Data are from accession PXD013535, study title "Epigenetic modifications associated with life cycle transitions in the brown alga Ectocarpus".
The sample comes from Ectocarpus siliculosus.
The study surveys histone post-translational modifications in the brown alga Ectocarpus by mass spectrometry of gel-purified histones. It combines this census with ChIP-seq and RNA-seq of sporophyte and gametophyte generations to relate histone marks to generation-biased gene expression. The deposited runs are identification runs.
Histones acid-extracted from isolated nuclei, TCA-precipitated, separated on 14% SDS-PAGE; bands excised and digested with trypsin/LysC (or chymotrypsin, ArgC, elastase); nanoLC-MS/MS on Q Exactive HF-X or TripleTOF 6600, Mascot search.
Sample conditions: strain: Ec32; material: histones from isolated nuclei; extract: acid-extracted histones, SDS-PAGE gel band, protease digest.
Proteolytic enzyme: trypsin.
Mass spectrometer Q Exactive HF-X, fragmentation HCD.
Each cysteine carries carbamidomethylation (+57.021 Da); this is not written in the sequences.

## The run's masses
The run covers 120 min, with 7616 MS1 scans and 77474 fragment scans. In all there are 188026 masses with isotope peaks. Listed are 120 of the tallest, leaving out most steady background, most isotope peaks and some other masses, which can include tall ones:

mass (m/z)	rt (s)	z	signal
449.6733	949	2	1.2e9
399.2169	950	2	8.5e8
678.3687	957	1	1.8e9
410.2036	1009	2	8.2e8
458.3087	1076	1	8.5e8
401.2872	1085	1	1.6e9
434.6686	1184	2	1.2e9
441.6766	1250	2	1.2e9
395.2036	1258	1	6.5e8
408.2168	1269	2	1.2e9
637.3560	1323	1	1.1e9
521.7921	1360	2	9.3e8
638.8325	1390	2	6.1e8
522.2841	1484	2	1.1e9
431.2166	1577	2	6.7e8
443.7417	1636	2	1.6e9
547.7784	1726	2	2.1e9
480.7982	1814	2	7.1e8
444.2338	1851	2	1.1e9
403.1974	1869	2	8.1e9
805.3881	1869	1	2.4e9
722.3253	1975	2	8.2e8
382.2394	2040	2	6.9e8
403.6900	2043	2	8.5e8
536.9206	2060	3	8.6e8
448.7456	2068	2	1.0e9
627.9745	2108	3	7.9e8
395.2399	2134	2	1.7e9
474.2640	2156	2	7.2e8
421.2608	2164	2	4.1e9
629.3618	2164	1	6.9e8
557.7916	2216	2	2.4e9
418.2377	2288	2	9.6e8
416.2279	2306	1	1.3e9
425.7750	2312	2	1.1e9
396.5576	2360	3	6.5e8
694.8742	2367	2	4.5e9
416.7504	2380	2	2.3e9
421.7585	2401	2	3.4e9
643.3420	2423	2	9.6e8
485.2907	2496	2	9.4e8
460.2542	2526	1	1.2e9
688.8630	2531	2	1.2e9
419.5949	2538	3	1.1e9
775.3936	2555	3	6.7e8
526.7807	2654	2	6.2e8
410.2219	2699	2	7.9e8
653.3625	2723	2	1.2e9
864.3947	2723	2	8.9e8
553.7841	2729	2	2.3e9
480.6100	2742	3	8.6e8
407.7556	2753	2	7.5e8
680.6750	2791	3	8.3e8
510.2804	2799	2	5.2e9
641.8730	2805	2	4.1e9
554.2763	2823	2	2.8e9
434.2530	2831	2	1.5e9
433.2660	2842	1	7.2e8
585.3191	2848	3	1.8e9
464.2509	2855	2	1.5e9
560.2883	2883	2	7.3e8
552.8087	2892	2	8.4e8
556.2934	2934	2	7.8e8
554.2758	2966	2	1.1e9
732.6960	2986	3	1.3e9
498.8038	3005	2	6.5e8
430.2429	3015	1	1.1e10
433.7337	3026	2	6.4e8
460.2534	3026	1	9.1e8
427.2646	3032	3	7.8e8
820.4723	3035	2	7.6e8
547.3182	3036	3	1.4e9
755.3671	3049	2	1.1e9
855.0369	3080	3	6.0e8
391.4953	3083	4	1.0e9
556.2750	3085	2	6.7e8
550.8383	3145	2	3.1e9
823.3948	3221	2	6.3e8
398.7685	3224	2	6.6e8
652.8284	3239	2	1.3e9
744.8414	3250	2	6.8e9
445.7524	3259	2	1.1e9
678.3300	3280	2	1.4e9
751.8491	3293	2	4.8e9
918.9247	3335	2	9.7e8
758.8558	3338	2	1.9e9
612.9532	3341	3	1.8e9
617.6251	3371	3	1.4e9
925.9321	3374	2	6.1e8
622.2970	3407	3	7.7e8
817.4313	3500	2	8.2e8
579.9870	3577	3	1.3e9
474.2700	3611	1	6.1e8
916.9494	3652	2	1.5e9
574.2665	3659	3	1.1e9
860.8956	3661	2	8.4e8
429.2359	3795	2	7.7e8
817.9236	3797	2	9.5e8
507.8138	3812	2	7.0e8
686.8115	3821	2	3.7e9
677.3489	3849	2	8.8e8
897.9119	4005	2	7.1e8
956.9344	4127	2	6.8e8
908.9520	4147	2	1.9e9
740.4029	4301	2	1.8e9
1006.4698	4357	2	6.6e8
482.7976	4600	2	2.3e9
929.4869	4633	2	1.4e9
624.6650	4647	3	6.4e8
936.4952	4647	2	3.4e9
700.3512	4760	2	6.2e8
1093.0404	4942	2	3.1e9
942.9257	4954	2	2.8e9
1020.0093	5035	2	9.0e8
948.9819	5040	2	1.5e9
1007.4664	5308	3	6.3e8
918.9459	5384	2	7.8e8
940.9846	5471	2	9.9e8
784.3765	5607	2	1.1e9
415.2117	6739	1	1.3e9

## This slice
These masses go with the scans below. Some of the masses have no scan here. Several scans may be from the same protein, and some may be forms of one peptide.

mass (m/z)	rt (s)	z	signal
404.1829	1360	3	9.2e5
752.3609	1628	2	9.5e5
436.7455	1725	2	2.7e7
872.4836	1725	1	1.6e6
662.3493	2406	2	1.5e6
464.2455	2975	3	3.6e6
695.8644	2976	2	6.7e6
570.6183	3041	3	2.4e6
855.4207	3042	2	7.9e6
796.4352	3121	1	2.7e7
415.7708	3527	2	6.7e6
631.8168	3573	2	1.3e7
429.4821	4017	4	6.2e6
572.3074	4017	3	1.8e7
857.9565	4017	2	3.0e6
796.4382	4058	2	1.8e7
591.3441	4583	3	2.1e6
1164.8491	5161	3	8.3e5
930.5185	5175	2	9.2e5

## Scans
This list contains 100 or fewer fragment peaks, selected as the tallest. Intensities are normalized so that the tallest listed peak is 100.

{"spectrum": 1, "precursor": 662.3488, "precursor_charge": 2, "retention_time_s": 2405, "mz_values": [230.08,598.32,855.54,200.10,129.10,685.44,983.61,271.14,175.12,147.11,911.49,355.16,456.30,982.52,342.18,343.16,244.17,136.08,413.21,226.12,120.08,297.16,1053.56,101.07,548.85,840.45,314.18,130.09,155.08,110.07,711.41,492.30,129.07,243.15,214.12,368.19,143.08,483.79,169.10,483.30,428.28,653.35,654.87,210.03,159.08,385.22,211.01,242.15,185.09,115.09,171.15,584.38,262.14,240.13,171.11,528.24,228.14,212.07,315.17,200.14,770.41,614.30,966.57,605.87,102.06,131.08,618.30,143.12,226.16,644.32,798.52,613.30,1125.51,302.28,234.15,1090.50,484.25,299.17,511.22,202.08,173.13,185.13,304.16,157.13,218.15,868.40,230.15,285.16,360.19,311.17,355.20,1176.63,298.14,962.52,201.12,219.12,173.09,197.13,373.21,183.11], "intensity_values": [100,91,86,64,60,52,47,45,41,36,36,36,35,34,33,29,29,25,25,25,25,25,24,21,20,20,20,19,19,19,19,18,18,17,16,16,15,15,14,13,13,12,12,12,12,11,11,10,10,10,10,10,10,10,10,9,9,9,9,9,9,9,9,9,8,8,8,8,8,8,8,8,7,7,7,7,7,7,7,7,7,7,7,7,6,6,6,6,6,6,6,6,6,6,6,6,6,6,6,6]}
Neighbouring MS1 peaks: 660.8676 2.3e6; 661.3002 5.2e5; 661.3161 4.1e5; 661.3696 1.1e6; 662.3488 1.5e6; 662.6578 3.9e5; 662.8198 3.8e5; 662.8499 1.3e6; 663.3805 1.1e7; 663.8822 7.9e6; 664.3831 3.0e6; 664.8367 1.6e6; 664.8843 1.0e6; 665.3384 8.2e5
Annotated peaks:
147.11  y1 +K
244.17  y2 +P
373.21  y3 +E
598.32  y5 +PQ
711.41  y6 +I
840.45  y7 +E
911.49  y8 +A
982.52  y9 +A
1053.56  y10 +A
129.07  b2 +GA
200.10  b3 +A
271.14  b4 +A
342.18  b5 +A
413.21  b6 +A
484.25  b7 +A
613.30  b8 +E
129.10  y1-H2O
130.09  y1-NH3
226.16  y2-H2O
355.20  y3-H2O
101.07  a2
243.15  a4
314.18  a5
385.22  a6
653.35  precursor-H2O++
214.12  internal-AAA
285.16  internal-AAAA
343.16  internal-AAAE
355.16  internal-PQE
102.06  Imm-E
Call: GAAAAAAEIPQEPK - 99%

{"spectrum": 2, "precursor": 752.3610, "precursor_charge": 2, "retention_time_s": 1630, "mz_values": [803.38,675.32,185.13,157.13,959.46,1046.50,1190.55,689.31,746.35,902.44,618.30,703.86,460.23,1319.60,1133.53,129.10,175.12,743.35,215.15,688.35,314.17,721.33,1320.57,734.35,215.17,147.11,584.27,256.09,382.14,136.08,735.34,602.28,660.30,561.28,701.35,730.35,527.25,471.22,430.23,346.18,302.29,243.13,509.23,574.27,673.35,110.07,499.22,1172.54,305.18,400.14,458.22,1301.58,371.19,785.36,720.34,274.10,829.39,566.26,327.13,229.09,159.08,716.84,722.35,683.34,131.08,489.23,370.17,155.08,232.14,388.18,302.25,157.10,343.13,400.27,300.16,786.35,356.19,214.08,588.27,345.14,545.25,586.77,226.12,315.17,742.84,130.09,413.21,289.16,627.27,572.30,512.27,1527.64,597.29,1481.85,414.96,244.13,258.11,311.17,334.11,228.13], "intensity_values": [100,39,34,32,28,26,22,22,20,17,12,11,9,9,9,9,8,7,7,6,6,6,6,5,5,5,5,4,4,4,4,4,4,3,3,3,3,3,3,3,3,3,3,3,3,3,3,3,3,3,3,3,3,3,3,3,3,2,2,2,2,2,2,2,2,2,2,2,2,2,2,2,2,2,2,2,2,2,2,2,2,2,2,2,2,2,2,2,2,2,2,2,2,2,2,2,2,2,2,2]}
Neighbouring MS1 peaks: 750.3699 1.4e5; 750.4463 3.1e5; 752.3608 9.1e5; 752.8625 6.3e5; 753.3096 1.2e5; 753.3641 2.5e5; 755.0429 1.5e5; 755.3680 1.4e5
Annotated peaks:
175.12  y1 +R
232.14  y2 +G
289.16  y3 +G
346.18  y4 +G
460.23  y6 +GG
561.28  y7 +T
618.30  y8 +G
675.32  y9 +G
746.35  y10 +A
803.38  y11 +G
902.44  y12 +V
959.46  y13 +G
1046.50  y14 +S
1133.53  y15 +S
1190.55  y16 +G
1319.60  y17 +E
660.30  y17++
716.84  y18++ +L
185.13  b2 +AL
314.17  b3 +E
371.19  b4 +G
458.22  b5 +S
602.28  b7 +SG
701.35  b8 +V
785.36  y11-H2O
786.35  y11-NH3
1172.54  y16-H2O
586.77  y16-H2O++
1301.58  y17-H2O
527.25  b6-H2O
584.27  b7-H2O
683.34  b8-H2O
157.13  a2
430.23  a5
673.35  a8
743.35  precursor-H2O++
129.10  internal-GV-CO
131.08  internal-GT-CO
157.10  internal-GV
159.08  internal-GT
226.12  internal-SGV-H2O
228.13  internal-VGA
229.09  internal-GGGG
243.13  internal-LE
244.13  internal-SGV
256.09  internal-EGS-H2O
274.10  internal-EGS
300.16  internal-LEG
Call: ALEGSSGVGAGGTGGGGGR - 99%

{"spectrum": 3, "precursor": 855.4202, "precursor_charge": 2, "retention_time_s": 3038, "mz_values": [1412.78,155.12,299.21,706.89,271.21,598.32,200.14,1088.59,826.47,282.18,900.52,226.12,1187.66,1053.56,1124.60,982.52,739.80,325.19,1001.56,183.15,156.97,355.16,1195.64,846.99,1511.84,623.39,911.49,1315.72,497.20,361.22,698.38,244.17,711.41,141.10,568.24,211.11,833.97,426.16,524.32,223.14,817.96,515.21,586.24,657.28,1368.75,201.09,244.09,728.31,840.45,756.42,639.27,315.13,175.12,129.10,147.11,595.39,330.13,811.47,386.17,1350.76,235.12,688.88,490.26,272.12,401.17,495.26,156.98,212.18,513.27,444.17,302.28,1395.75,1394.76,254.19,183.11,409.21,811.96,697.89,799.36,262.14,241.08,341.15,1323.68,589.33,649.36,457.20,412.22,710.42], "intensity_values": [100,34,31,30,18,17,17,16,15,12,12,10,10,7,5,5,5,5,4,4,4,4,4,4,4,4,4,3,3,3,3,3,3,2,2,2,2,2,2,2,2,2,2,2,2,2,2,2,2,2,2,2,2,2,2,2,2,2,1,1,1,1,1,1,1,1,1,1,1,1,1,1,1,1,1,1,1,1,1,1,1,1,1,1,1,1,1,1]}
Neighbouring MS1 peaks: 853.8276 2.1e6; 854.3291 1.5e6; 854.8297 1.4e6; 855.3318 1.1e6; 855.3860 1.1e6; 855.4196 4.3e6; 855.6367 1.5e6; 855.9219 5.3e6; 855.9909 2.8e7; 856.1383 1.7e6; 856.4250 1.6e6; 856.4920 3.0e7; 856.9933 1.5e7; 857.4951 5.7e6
Relative to scan 1, the neutral mass is about 386.14 Da heavier. Recurring here: that scan's y1, y2, y5, y6, y7, y8, y9 and y10. Shifted by that mass: that scan's b2 to 515.21 (b6 here), b3 to 586.24 (b7 here), b4 to 657.28 (b8 here), b5 to 728.31 (b9 here), b6 to 799.36 (b10 here).
Annotated peaks:
147.11  y1 +K
244.17  y2 +P
598.32  y5 +PQE
711.41  y6 +I
840.45  y7 +E
911.49  y8 +A
982.52  y9 +A
1053.56  y10 +A
1124.60  y11 +A
1195.64  y12 +A
1323.68  y14 +GA
201.09  b2 +EA
272.12  b3 +A
444.17  b5 +DG
515.21  b6 +A
586.24  b7 +A
657.28  b8 +A
728.31  b9 +A
799.36  b10 +A
129.10  y1-H2O
426.16  b5-H2O
497.20  b6-H2O
568.24  b7-H2O
639.27  b8-H2O
Call: EAADGAAAAAAEIPQEPK - 99%

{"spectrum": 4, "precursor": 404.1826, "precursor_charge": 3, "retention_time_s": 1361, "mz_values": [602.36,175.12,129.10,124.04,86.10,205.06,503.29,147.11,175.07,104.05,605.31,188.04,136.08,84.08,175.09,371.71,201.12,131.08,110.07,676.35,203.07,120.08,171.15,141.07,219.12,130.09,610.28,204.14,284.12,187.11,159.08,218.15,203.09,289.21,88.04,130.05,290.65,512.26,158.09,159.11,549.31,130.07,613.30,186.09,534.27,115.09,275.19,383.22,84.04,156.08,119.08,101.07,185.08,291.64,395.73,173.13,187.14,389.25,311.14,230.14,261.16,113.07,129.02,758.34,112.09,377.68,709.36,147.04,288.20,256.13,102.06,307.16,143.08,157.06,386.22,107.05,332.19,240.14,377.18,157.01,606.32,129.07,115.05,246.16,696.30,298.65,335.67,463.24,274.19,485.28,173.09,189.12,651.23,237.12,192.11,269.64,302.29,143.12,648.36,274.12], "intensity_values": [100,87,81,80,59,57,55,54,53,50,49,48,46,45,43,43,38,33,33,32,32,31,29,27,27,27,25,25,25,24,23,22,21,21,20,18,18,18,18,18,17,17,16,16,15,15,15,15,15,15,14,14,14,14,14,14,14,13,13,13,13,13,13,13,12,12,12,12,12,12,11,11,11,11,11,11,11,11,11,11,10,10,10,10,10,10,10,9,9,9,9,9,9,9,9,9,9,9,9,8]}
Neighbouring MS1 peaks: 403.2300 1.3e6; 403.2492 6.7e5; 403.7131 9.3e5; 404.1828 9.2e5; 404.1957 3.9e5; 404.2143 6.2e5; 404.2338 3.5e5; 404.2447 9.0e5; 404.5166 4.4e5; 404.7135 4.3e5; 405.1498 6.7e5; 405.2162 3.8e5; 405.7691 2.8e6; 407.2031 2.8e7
Annotated peaks: nothing assigned
Call: no peptide assigned

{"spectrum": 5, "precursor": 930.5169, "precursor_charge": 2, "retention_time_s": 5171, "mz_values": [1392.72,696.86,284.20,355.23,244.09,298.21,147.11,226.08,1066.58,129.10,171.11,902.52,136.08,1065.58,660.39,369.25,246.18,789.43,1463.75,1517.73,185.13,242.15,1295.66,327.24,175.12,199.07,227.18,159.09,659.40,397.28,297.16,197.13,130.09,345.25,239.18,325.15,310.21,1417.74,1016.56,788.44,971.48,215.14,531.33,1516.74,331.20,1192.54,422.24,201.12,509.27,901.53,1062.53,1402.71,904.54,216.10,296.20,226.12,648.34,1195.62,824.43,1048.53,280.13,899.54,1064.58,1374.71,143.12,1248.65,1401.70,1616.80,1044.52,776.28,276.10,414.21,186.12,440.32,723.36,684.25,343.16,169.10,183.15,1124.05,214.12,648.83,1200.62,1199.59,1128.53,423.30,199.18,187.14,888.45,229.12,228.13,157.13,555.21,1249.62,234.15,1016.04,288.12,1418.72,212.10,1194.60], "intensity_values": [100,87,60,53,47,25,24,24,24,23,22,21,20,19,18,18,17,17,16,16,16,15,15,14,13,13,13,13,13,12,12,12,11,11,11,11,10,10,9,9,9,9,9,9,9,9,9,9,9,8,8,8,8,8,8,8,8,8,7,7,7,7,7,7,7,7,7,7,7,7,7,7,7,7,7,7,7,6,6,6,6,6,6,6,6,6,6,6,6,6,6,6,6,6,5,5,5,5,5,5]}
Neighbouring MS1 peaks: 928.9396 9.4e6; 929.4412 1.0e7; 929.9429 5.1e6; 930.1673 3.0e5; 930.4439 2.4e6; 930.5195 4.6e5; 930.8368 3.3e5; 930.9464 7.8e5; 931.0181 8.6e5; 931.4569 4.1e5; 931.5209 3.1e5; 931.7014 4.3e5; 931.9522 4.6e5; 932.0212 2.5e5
Annotated peaks:
147.11  y1 +K
234.15  y2 +S
331.20  y3 +P
723.36  y7
971.48  y9 +FT
1295.66  y12 +PQV
648.34  y12++
1392.72  y13 +P
696.86  y13++
1463.75  y14 +A
171.11  b2 +VA
284.20  b3 +I
397.28  b4 +L
129.10  y1-H2O
130.09  y1-NH3
1374.71  y13-H2O
143.12  a2
298.21  internal-AIL
343.16  internal-ASSP
369.25  internal-AILA
422.24  internal-PPQV
Call: VAILAPPQVFTFASSPSK - 99%

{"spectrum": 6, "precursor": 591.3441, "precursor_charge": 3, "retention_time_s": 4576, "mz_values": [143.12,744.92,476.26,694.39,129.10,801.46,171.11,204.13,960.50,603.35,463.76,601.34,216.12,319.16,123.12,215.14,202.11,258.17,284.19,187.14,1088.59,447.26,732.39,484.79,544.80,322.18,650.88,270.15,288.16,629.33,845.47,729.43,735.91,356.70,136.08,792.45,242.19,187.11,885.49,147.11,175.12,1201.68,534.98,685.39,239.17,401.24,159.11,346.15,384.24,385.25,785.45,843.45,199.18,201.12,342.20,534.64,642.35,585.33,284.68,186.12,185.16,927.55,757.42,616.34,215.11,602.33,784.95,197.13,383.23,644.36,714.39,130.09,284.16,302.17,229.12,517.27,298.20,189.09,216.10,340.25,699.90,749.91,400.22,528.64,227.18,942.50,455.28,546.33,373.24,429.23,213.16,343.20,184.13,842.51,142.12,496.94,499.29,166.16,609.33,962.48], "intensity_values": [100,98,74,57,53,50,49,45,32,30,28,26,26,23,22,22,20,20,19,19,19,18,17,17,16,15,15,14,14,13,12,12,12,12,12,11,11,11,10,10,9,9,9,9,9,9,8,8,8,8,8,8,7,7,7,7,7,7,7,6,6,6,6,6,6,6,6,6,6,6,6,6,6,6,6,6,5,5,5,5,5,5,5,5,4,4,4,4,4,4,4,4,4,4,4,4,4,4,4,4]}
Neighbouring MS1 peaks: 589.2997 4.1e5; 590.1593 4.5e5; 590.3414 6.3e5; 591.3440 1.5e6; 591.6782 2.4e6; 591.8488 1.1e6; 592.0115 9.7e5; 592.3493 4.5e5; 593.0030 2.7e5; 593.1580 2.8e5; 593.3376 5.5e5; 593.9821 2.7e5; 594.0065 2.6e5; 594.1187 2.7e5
Annotated peaks:
147.11  y1 +K
204.13  y2 +G
319.16  y3 +D
447.26  y4 +K
546.33  y5 +V
603.35  y6 +G
302.17  y6++
732.39  y7 +E
845.47  y8 +L
960.50  y9 +D
1088.59  y10 +K
544.80  y10++
1201.68  y11 +L
601.34  y11++
650.88  y12++ +V
694.39  y13++ +S
744.92  y14++ +T
801.46  y15++ +L
534.64  y15+++
171.11  b2 +GL
385.25  b4 +LT
927.55  b9
784.95  b15++
129.10  y1-H2O
130.09  y1-NH3
186.12  y2-H2O
187.11  y2-NH3
942.50  y9-H2O
685.39  y13-H2O++
735.91  y14-H2O++
792.45  y15-H2O++
143.12  a2
185.16  internal-VL-CO
187.14  internal-LT-CO
189.09  internal-TS
197.13  internal-LT-H2O
199.18  internal-LL-CO
201.12  internal-DL-CO
213.16  internal-VL
215.14  internal-LT
227.18  internal-LL
229.12  internal-DL
242.19  internal-LK
270.15  internal-TSV-H2O
288.16  internal-TSV
343.20  internal-VKD
400.22  internal-GVKD
401.24  internal-LTSV
534.98  y15+++ M+1
785.45  b15++ M+1
Call: GLLTSVLKDLEGVKDGK - 99%

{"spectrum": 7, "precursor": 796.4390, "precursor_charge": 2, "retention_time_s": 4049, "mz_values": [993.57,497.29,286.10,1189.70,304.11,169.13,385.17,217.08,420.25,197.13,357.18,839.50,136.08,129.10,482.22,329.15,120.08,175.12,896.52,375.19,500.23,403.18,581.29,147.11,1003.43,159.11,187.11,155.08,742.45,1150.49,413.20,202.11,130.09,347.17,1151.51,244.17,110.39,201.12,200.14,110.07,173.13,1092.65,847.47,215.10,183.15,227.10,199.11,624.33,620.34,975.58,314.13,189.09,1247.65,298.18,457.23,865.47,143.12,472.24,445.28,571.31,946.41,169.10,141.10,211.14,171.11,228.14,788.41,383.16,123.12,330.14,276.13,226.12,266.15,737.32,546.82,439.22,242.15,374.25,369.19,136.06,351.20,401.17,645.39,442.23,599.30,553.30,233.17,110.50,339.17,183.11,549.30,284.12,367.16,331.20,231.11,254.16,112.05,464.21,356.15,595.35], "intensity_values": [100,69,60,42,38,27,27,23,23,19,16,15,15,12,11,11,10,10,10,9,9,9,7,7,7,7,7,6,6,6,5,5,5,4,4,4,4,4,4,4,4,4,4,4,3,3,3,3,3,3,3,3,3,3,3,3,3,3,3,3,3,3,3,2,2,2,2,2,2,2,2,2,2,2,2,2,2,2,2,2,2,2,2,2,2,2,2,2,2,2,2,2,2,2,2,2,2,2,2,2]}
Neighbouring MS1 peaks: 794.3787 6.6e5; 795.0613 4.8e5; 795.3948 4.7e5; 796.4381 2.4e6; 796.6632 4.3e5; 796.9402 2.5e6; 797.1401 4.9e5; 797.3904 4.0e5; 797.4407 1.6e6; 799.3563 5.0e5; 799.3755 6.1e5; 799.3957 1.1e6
Annotated peaks:
147.11  y1 +K
374.25  y4 +GGL
445.28  y5 +A
645.39  y7 +SL
742.45  y8 +P
839.50  y9 +P
420.25  y9++
896.52  y10 +G
993.57  y11 +P
497.29  y11++
1092.65  y12 +V
546.82  y12++
1189.70  y13 +P
595.35  y13++
217.08  b2 +TD
304.11  b3 +S
403.18  b4 +V
500.23  b5 +P
599.30  b6 +V
129.10  y1-H2O
130.09  y1-NH3
975.58  y11-H2O
286.10  b3-H2O
385.17  b4-H2O
482.22  b5-H2O
581.29  b6-H2O
189.09  a2
375.19  a4
472.24  a5
571.31  a6
143.12  internal-GL-CO
155.08  internal-PG
159.11  internal-SV-CO
169.10  internal-SV-H2O
169.13  internal-VP-CO
171.11  internal-GL
173.13  internal-SL-CO
183.11  internal-SL-H2O
187.11  internal-SV
197.13  internal-VP
201.12  internal-SL
228.14  internal-GGL
242.15  internal-LAG
298.18  internal-PSL
339.17  internal-GPPS
351.20  internal-PVPG
549.30  internal-PGPPSL
Call: TDSVPVPGPPSLAGGLK - 99%

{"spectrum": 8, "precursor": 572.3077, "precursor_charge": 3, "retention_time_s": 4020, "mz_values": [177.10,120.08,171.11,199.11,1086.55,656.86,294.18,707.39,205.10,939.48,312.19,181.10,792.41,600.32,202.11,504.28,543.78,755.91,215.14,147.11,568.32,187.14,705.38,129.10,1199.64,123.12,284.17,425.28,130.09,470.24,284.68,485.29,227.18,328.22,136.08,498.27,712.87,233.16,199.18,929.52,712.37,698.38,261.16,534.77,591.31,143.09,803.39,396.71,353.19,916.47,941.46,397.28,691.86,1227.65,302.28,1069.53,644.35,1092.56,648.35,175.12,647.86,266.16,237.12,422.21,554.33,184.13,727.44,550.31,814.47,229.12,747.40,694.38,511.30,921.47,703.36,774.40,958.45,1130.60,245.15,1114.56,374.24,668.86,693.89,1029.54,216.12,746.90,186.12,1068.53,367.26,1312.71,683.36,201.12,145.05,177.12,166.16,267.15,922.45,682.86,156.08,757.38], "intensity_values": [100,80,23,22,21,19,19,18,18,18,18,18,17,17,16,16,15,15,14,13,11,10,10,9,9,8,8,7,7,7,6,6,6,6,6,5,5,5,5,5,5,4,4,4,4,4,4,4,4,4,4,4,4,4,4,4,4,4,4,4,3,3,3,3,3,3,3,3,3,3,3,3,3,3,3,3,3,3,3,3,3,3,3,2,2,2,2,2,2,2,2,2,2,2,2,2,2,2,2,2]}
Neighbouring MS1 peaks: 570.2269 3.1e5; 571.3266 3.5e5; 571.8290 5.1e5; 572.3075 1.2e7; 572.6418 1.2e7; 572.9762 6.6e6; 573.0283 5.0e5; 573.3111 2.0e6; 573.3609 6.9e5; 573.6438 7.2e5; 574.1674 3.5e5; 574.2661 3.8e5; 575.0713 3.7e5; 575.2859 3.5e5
Annotated peaks:
147.11  y1 +K
284.17  y2 +H
511.30  y4 +NL
568.32  y5 +G
705.38  y6 +H
353.19  y6++
792.41  y7 +S
396.71  y7++
939.48  y8 +F
470.24  y8++
1086.55  y9 +F
543.78  y9++
1199.64  y10 +L
600.32  y10++
1312.71  y11 +L
656.86  y11++
707.39  y12++ +T
755.91  y13++ +P
504.28  y13+++
205.10  b2 +GF
129.10  y1-H2O
130.09  y1-NH3
266.16  y2-H2O
267.15  y2-NH3
774.40  y7-H2O
921.47  y8-H2O
922.45  y8-NH3
1068.53  y9-H2O
1069.53  y9-NH3
534.77  y9-H2O++
591.31  y10-H2O++
647.86  y11-H2O++
648.35  y11-NH3++
698.38  y12-H2O++
746.90  y13-H2O++
747.40  y13-NH3++
498.27  b5-H2O
177.10  a2
171.11  internal-PT-CO
181.10  internal-PT-H2O
187.14  internal-TL-CO
199.11  internal-PT
199.18  internal-LL-CO
215.14  internal-TL
227.18  internal-LL
233.16  internal-LF-CO
261.16  internal-LF
294.18  internal-PTL-H2O
312.19  internal-PTL
328.22  internal-TLL
374.24  internal-LLF
422.21  internal-HGNL
425.28  internal-PTLL
120.08  Imm-F
Call: GFPTLLFFSHGNLHK - 99%

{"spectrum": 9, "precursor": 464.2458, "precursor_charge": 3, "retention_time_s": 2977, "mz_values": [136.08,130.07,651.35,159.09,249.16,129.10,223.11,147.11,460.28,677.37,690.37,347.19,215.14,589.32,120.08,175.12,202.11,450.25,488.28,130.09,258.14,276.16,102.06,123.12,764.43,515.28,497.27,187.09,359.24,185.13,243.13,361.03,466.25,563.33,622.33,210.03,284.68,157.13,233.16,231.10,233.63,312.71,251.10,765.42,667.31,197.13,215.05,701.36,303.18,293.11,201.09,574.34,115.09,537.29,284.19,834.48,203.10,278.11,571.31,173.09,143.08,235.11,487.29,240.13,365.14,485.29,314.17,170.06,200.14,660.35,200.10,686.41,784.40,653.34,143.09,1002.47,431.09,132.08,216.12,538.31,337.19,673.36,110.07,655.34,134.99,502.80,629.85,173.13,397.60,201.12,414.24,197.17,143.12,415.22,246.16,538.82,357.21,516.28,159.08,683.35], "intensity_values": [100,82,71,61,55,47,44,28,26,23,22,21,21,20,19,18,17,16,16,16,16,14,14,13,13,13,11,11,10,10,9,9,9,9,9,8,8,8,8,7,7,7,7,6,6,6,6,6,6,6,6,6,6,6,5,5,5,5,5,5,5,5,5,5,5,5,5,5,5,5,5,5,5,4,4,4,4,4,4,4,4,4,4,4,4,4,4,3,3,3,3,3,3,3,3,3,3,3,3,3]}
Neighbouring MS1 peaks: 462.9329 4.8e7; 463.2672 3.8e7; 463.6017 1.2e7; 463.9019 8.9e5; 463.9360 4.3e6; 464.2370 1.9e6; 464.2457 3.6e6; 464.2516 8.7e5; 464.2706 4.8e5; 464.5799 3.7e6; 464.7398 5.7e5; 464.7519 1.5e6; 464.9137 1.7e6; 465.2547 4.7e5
Annotated peaks:
147.11  y1 +K
276.16  y2 +E
347.19  y3 +A
460.28  y4 +L
589.32  y5 +E
690.37  y6 +T
357.21  b3 +KLD
414.24  b4 +G
515.28  b5 +T
258.14  b5++
701.36  b6 +W
129.10  y1-H2O
130.09  y1-NH3
571.31  y5-H2O
497.27  b5-H2O
683.35  b6-H2O
784.40  b7-H2O
487.29  a5
314.17  internal-ELA
415.22  internal-TELA
102.06  Imm-E
159.09  Imm-W
Call: KLDGTWTELAEK - 99%
Likely also present: YLYEIAR (2+, m/z 464.25): y1 175.12, y2 246.16, y3 359.24, y4 488.28, y5 651.35, y6 764.43

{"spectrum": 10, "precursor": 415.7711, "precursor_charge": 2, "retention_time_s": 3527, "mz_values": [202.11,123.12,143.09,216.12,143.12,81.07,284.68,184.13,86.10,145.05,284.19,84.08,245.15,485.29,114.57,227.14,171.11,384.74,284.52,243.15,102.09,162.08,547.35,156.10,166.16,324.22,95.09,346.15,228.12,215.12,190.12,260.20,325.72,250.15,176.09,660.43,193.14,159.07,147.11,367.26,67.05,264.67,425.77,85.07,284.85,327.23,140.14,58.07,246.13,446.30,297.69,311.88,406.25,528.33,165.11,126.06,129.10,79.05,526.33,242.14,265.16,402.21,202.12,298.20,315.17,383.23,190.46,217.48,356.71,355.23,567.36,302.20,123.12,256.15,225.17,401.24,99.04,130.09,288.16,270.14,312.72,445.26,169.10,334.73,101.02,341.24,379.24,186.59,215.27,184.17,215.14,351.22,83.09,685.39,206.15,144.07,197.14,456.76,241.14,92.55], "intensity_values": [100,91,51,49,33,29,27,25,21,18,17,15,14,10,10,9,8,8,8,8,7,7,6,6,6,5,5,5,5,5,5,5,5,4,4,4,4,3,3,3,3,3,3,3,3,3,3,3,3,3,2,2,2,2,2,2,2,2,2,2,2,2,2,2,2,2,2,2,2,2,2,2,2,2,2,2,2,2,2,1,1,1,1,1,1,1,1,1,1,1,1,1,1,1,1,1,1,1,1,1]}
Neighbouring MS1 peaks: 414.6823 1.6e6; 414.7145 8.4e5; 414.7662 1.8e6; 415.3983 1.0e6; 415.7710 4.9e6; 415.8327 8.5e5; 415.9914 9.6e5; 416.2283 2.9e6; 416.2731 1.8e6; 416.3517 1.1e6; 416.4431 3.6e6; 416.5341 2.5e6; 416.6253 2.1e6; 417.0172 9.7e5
Against scan 6, this peptide measures about 941.48 Da lighter. Recurring here: scan 6's b2 and y1. Moved by the same mass: scan 6's y11 to 260.20 (y2 here).
Annotated peaks:
147.11  y1 +K
260.20  y2 +L
446.30  y4 +SV
547.35  y5 +T
660.43  y6 +L
171.11  b2 +GL
129.10  y1-H2O
130.09  y1-NH3
215.14  y4-NH3++
143.12  a2
84.08  Imm-K-NH3
86.10  Imm-L/I
Call: GLLTSVLK - 90%

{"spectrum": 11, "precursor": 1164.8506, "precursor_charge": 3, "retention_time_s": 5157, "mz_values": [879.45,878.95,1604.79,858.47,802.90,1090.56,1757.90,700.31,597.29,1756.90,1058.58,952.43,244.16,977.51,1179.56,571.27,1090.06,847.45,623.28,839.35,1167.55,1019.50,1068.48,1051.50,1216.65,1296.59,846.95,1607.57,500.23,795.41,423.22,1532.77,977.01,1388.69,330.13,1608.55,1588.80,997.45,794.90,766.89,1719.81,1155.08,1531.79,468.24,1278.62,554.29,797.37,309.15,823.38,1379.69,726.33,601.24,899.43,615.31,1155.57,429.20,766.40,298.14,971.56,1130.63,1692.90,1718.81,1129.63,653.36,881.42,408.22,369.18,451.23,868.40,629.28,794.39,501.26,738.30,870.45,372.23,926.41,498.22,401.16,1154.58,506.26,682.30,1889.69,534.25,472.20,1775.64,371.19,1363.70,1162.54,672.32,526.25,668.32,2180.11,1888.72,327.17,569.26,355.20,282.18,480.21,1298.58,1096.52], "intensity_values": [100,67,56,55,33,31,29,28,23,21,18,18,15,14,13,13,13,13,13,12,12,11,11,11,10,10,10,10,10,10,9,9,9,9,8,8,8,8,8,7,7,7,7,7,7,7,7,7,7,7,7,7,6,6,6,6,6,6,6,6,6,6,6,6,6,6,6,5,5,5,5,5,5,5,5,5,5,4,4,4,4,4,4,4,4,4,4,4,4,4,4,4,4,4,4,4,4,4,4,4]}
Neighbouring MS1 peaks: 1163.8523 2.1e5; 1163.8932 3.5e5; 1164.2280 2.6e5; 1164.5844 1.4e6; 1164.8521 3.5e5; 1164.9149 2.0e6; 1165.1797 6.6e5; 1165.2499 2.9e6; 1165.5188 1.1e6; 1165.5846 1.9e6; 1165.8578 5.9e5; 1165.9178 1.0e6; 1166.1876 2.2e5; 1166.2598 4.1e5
Annotated peaks:
451.23  y3 +FER
623.28  y5 +GD
738.30  y6 +D
839.35  y7 +T
952.43  y8 +L
1051.50  y9 +V
526.25  y9++
1179.56  y10 +Q
1278.62  y11 +V
1379.69  y12 +T
1604.79  y15 +PGA
802.90  y15++
401.16  b4
1607.57  b16
1775.64  b18 +PA
1888.72  b19 +I
1162.54  y10-NH3
794.39  y15-NH3++
794.90  y15-NH3++ M+1
795.41  y15-NH3++ M+2
Call: VDADEDGM[Oxidation]GGAEGEEEPAIPGATVQVLTDGDFER - 90%

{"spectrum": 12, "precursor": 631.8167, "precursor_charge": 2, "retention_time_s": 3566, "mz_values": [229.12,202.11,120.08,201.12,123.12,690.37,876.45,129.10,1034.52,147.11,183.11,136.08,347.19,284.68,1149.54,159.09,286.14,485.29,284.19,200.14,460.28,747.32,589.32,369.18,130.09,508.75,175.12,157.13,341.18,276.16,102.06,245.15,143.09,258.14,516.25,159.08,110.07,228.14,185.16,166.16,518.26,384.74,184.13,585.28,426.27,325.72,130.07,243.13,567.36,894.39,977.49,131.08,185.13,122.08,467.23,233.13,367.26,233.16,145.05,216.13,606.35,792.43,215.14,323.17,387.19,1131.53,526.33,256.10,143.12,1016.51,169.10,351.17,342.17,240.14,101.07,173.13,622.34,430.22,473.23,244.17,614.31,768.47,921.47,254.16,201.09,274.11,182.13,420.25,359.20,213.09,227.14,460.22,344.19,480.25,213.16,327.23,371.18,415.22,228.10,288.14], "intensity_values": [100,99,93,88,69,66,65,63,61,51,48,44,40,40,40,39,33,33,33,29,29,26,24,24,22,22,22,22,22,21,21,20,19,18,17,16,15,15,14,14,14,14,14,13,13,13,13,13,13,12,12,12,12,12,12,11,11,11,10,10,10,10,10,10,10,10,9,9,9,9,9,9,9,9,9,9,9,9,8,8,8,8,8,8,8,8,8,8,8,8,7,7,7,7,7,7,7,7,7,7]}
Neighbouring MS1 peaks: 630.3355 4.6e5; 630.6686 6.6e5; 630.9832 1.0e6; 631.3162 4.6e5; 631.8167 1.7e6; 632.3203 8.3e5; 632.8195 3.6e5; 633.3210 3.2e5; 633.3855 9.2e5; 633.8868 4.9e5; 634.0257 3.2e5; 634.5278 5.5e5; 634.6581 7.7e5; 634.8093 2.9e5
Against scan 9, this peptide measures about 128.10 Da lighter. Shared peaks include that scan's y1, y2, y3, y4, y5 and y6. Moved by the same mass: that scan's b3 to 229.12 (b2 here), b4 to 286.14 (b3 here), b5 to 387.19 (b4 here).
Annotated peaks:
147.11  y1 +K
276.16  y2 +E
347.19  y3 +A
460.28  y4 +L
589.32  y5 +E
690.37  y6 +T
876.45  y7 +W
977.49  y8 +T
1034.52  y9 +G
1149.54  y10 +D
229.12  b2 +LD
286.14  b3 +G
387.19  b4 +T
129.10  y1-H2O
130.09  y1-NH3
430.22  y7-NH3++
480.25  y8-H2O++
1016.51  y9-H2O
508.75  y9-H2O++
1131.53  y10-H2O
201.12  a2
258.14  a3
359.20  a4
415.22  internal-TELA
102.06  Imm-E
159.09  Imm-W
Call: LDGTWTELAEK - 99%

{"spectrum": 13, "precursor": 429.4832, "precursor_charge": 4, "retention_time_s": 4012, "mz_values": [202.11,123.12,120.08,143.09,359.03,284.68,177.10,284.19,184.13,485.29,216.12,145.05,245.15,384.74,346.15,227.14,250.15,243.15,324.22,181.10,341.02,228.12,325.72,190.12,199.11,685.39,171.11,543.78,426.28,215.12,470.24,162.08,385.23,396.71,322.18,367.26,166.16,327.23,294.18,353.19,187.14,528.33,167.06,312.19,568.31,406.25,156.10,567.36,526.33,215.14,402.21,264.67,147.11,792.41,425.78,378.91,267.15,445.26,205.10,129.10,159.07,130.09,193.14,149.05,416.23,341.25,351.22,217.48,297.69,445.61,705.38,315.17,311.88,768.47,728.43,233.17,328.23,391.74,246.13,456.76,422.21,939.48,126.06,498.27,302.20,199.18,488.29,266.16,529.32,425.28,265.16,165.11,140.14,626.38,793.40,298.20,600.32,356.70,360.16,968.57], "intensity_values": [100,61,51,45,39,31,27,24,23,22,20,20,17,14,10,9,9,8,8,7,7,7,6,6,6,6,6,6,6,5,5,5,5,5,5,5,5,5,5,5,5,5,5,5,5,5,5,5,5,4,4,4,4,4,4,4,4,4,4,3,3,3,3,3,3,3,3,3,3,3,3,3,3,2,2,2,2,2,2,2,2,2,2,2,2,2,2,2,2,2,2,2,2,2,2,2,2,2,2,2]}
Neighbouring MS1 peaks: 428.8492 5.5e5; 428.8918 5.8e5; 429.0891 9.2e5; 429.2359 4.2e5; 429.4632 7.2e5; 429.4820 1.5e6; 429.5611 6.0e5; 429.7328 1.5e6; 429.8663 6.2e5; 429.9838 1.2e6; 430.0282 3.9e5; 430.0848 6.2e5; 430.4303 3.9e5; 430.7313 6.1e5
The same neutral mass as scan 8, in a different charge state and at about the same time. Shared peaks include that scan's y6, y6++, y7, y7++, y8, y8++, y9++ and y10++.
Annotated peaks:
147.11  y1 +K
705.38  y6
353.19  y6++
792.41  y7 +S
396.71  y7++
939.48  y8 +F
470.24  y8++
543.78  y9++ +F
600.32  y10++ +L
205.10  b2 +GF
129.10  y1-H2O
130.09  y1-NH3
266.16  y2-H2O
267.15  y2-NH3
498.27  b5-H2O
177.10  a2
120.08  Imm-F
Call: GFPTLLFFSHGNLHK - 99%

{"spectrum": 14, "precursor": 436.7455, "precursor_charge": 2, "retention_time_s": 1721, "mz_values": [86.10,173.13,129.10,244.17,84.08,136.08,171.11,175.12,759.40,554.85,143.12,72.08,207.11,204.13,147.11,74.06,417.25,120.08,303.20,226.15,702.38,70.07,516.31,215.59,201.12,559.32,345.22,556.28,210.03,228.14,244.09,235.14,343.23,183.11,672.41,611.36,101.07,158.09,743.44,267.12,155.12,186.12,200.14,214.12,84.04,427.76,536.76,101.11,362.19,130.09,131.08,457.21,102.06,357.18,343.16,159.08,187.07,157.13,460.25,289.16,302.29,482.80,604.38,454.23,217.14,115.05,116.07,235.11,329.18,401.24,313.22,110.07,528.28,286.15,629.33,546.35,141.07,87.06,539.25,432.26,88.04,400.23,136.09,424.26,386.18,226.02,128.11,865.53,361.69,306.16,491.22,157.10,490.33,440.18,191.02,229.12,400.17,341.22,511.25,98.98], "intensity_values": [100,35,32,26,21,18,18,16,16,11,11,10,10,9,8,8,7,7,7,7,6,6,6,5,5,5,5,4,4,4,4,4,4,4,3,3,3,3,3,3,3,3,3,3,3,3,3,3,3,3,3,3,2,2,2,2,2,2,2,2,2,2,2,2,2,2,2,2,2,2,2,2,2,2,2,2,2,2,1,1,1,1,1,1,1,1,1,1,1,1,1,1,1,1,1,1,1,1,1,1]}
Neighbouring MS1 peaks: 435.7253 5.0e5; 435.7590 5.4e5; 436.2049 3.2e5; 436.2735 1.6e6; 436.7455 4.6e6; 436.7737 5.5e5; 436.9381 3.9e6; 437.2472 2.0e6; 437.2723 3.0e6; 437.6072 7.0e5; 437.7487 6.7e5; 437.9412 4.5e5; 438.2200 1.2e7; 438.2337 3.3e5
Annotated peaks:
147.11  y1 +K
204.13  y2 +G
303.20  y3 +V
417.25  y4 +N
516.31  y5 +V
702.38  y7 +GE
759.40  y8 +G
171.11  b2 +LG
228.14  b3 +G
357.18  b4 +E
129.10  y1-H2O
130.09  y1-NH3
186.12  y2-H2O
143.12  a2
200.14  a3
329.18  a4
244.09  internal-GGE
343.16  internal-EVN
72.08  Imm-V
84.04  Imm-E-H2O
84.08  Imm-K-NH3
86.10  Imm-L/I
87.06  Imm-N
101.11  Imm-K
102.06  Imm-E
Call: LGGEVNVGK - 99%
Likely also present: KAIVDGLR (2+, m/z 436.27): y1 175.12, b3 313.22, y3 345.22, y4 460.25, y5 559.32, y6 672.41, y7 743.44

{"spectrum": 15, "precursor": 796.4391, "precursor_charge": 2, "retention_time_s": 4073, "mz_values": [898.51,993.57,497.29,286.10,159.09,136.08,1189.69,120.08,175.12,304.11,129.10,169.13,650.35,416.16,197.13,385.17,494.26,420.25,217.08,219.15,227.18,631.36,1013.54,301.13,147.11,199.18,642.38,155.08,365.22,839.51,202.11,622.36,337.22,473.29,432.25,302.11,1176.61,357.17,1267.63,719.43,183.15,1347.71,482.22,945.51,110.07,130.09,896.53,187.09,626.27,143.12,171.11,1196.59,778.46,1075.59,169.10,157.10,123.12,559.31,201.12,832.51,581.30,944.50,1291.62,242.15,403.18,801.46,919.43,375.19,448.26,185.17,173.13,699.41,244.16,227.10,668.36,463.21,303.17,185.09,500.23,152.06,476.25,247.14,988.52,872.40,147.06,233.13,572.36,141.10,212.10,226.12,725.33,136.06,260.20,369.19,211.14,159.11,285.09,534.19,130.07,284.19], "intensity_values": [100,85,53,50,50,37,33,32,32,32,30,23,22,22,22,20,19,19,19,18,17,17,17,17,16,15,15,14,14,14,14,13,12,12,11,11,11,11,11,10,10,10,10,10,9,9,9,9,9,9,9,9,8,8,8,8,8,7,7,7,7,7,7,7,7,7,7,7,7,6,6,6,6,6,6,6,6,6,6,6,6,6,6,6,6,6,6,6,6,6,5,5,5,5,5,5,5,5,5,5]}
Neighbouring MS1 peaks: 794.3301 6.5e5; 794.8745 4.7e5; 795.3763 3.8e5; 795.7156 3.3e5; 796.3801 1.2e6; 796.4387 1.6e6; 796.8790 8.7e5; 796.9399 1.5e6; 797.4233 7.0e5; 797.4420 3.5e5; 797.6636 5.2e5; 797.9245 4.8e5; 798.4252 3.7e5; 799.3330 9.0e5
The same precursor as scan 7 and at about the same time. The peaks in common include scan 7's b4, b5, y1, y9, y9++, y11, y11++ and y13.
Annotated peaks:
147.11  y1 +K
260.20  y2 +L
839.51  y9
420.25  y9++
993.57  y11 +PG
497.29  y11++
1189.69  y13 +PV
217.08  b2 +TD
304.11  b3 +S
403.18  b4 +V
500.23  b5 +P
129.10  y1-H2O
130.09  y1-NH3
286.10  b3-H2O
385.17  b4-H2O
482.22  b5-H2O
581.30  b6-H2O
375.19  a4
242.15  internal-LAG
448.26  internal-PVPGP
Call: TDSVPVPGPPSLAGGLK - 99%

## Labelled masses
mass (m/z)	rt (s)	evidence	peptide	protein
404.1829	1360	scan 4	unknown	-
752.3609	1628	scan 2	ALEGSSGVGAGGTGGGGGR	CCR4-NOT transcription complex subunit 1 TTP binding domain-containing protein (D8LMN3)
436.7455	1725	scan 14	LGGEVNVGK	Protein disulfide-isomerase (D8LB12)
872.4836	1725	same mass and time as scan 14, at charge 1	LGGEVNVGK	Protein disulfide-isomerase (D8LB12)
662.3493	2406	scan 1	GAAAAAAEIPQEPK	Protein disulfide-isomerase (D8LB12)
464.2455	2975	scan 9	KLDGTWTELAEK	Protein disulfide-isomerase (D8LB12)
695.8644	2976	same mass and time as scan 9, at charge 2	KLDGTWTELAEK	Protein disulfide-isomerase (D8LB12)
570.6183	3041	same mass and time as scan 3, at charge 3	EAADGAAAAAAEIPQEPK	Protein disulfide-isomerase (D8LB12)
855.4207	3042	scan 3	EAADGAAAAAAEIPQEPK	Protein disulfide-isomerase (D8LB12)
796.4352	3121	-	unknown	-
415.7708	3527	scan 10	GLLTSVLK	Protein disulfide-isomerase (D8LB12)
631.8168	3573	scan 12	LDGTWTELAEK	Protein disulfide-isomerase (D8LB12)
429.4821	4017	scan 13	GFPTLLFFSHGNLHK	Protein disulfide-isomerase (D8LB12)
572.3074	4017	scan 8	GFPTLLFFSHGNLHK	Protein disulfide-isomerase (D8LB12)
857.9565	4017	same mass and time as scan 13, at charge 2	GFPTLLFFSHGNLHK	Protein disulfide-isomerase (D8LB12)
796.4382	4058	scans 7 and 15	TDSVPVPGPPSLAGGLK	Protein disulfide-isomerase (D8LB12)
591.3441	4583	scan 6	GLLTSVLKDLEGVKDGK	Protein disulfide-isomerase (D8LB12)
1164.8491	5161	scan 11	VDADEDGM[Oxidation]GGAEGEEEPAIPGATVQVLTDGDFER	Protein disulfide-isomerase (D8LB12)
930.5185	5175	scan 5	VAILAPPQVFTFASSPSK	CCR4-NOT transcription complex subunit 1 TTP binding domain-containing protein (D8LMN3)

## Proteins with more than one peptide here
- Scans 1, 3, 6, 7, 8, 9, 10, 11, 12, 13, 14 and 15: 10 peptides of Protein disulfide-isomerase (Esi_0000_0146, D8LB12). These scans cover residues 36-87, 114-134, 151-165 and 184-217 of its 258 residues.
- Scans 2 and 5: 2 peptides of CCR4-NOT transcription complex subunit 1 TTP binding domain-containing protein (Esi_0401_0025, D8LMN3). These scans cover residues 94-112 and 514-531 of its 1038 residues.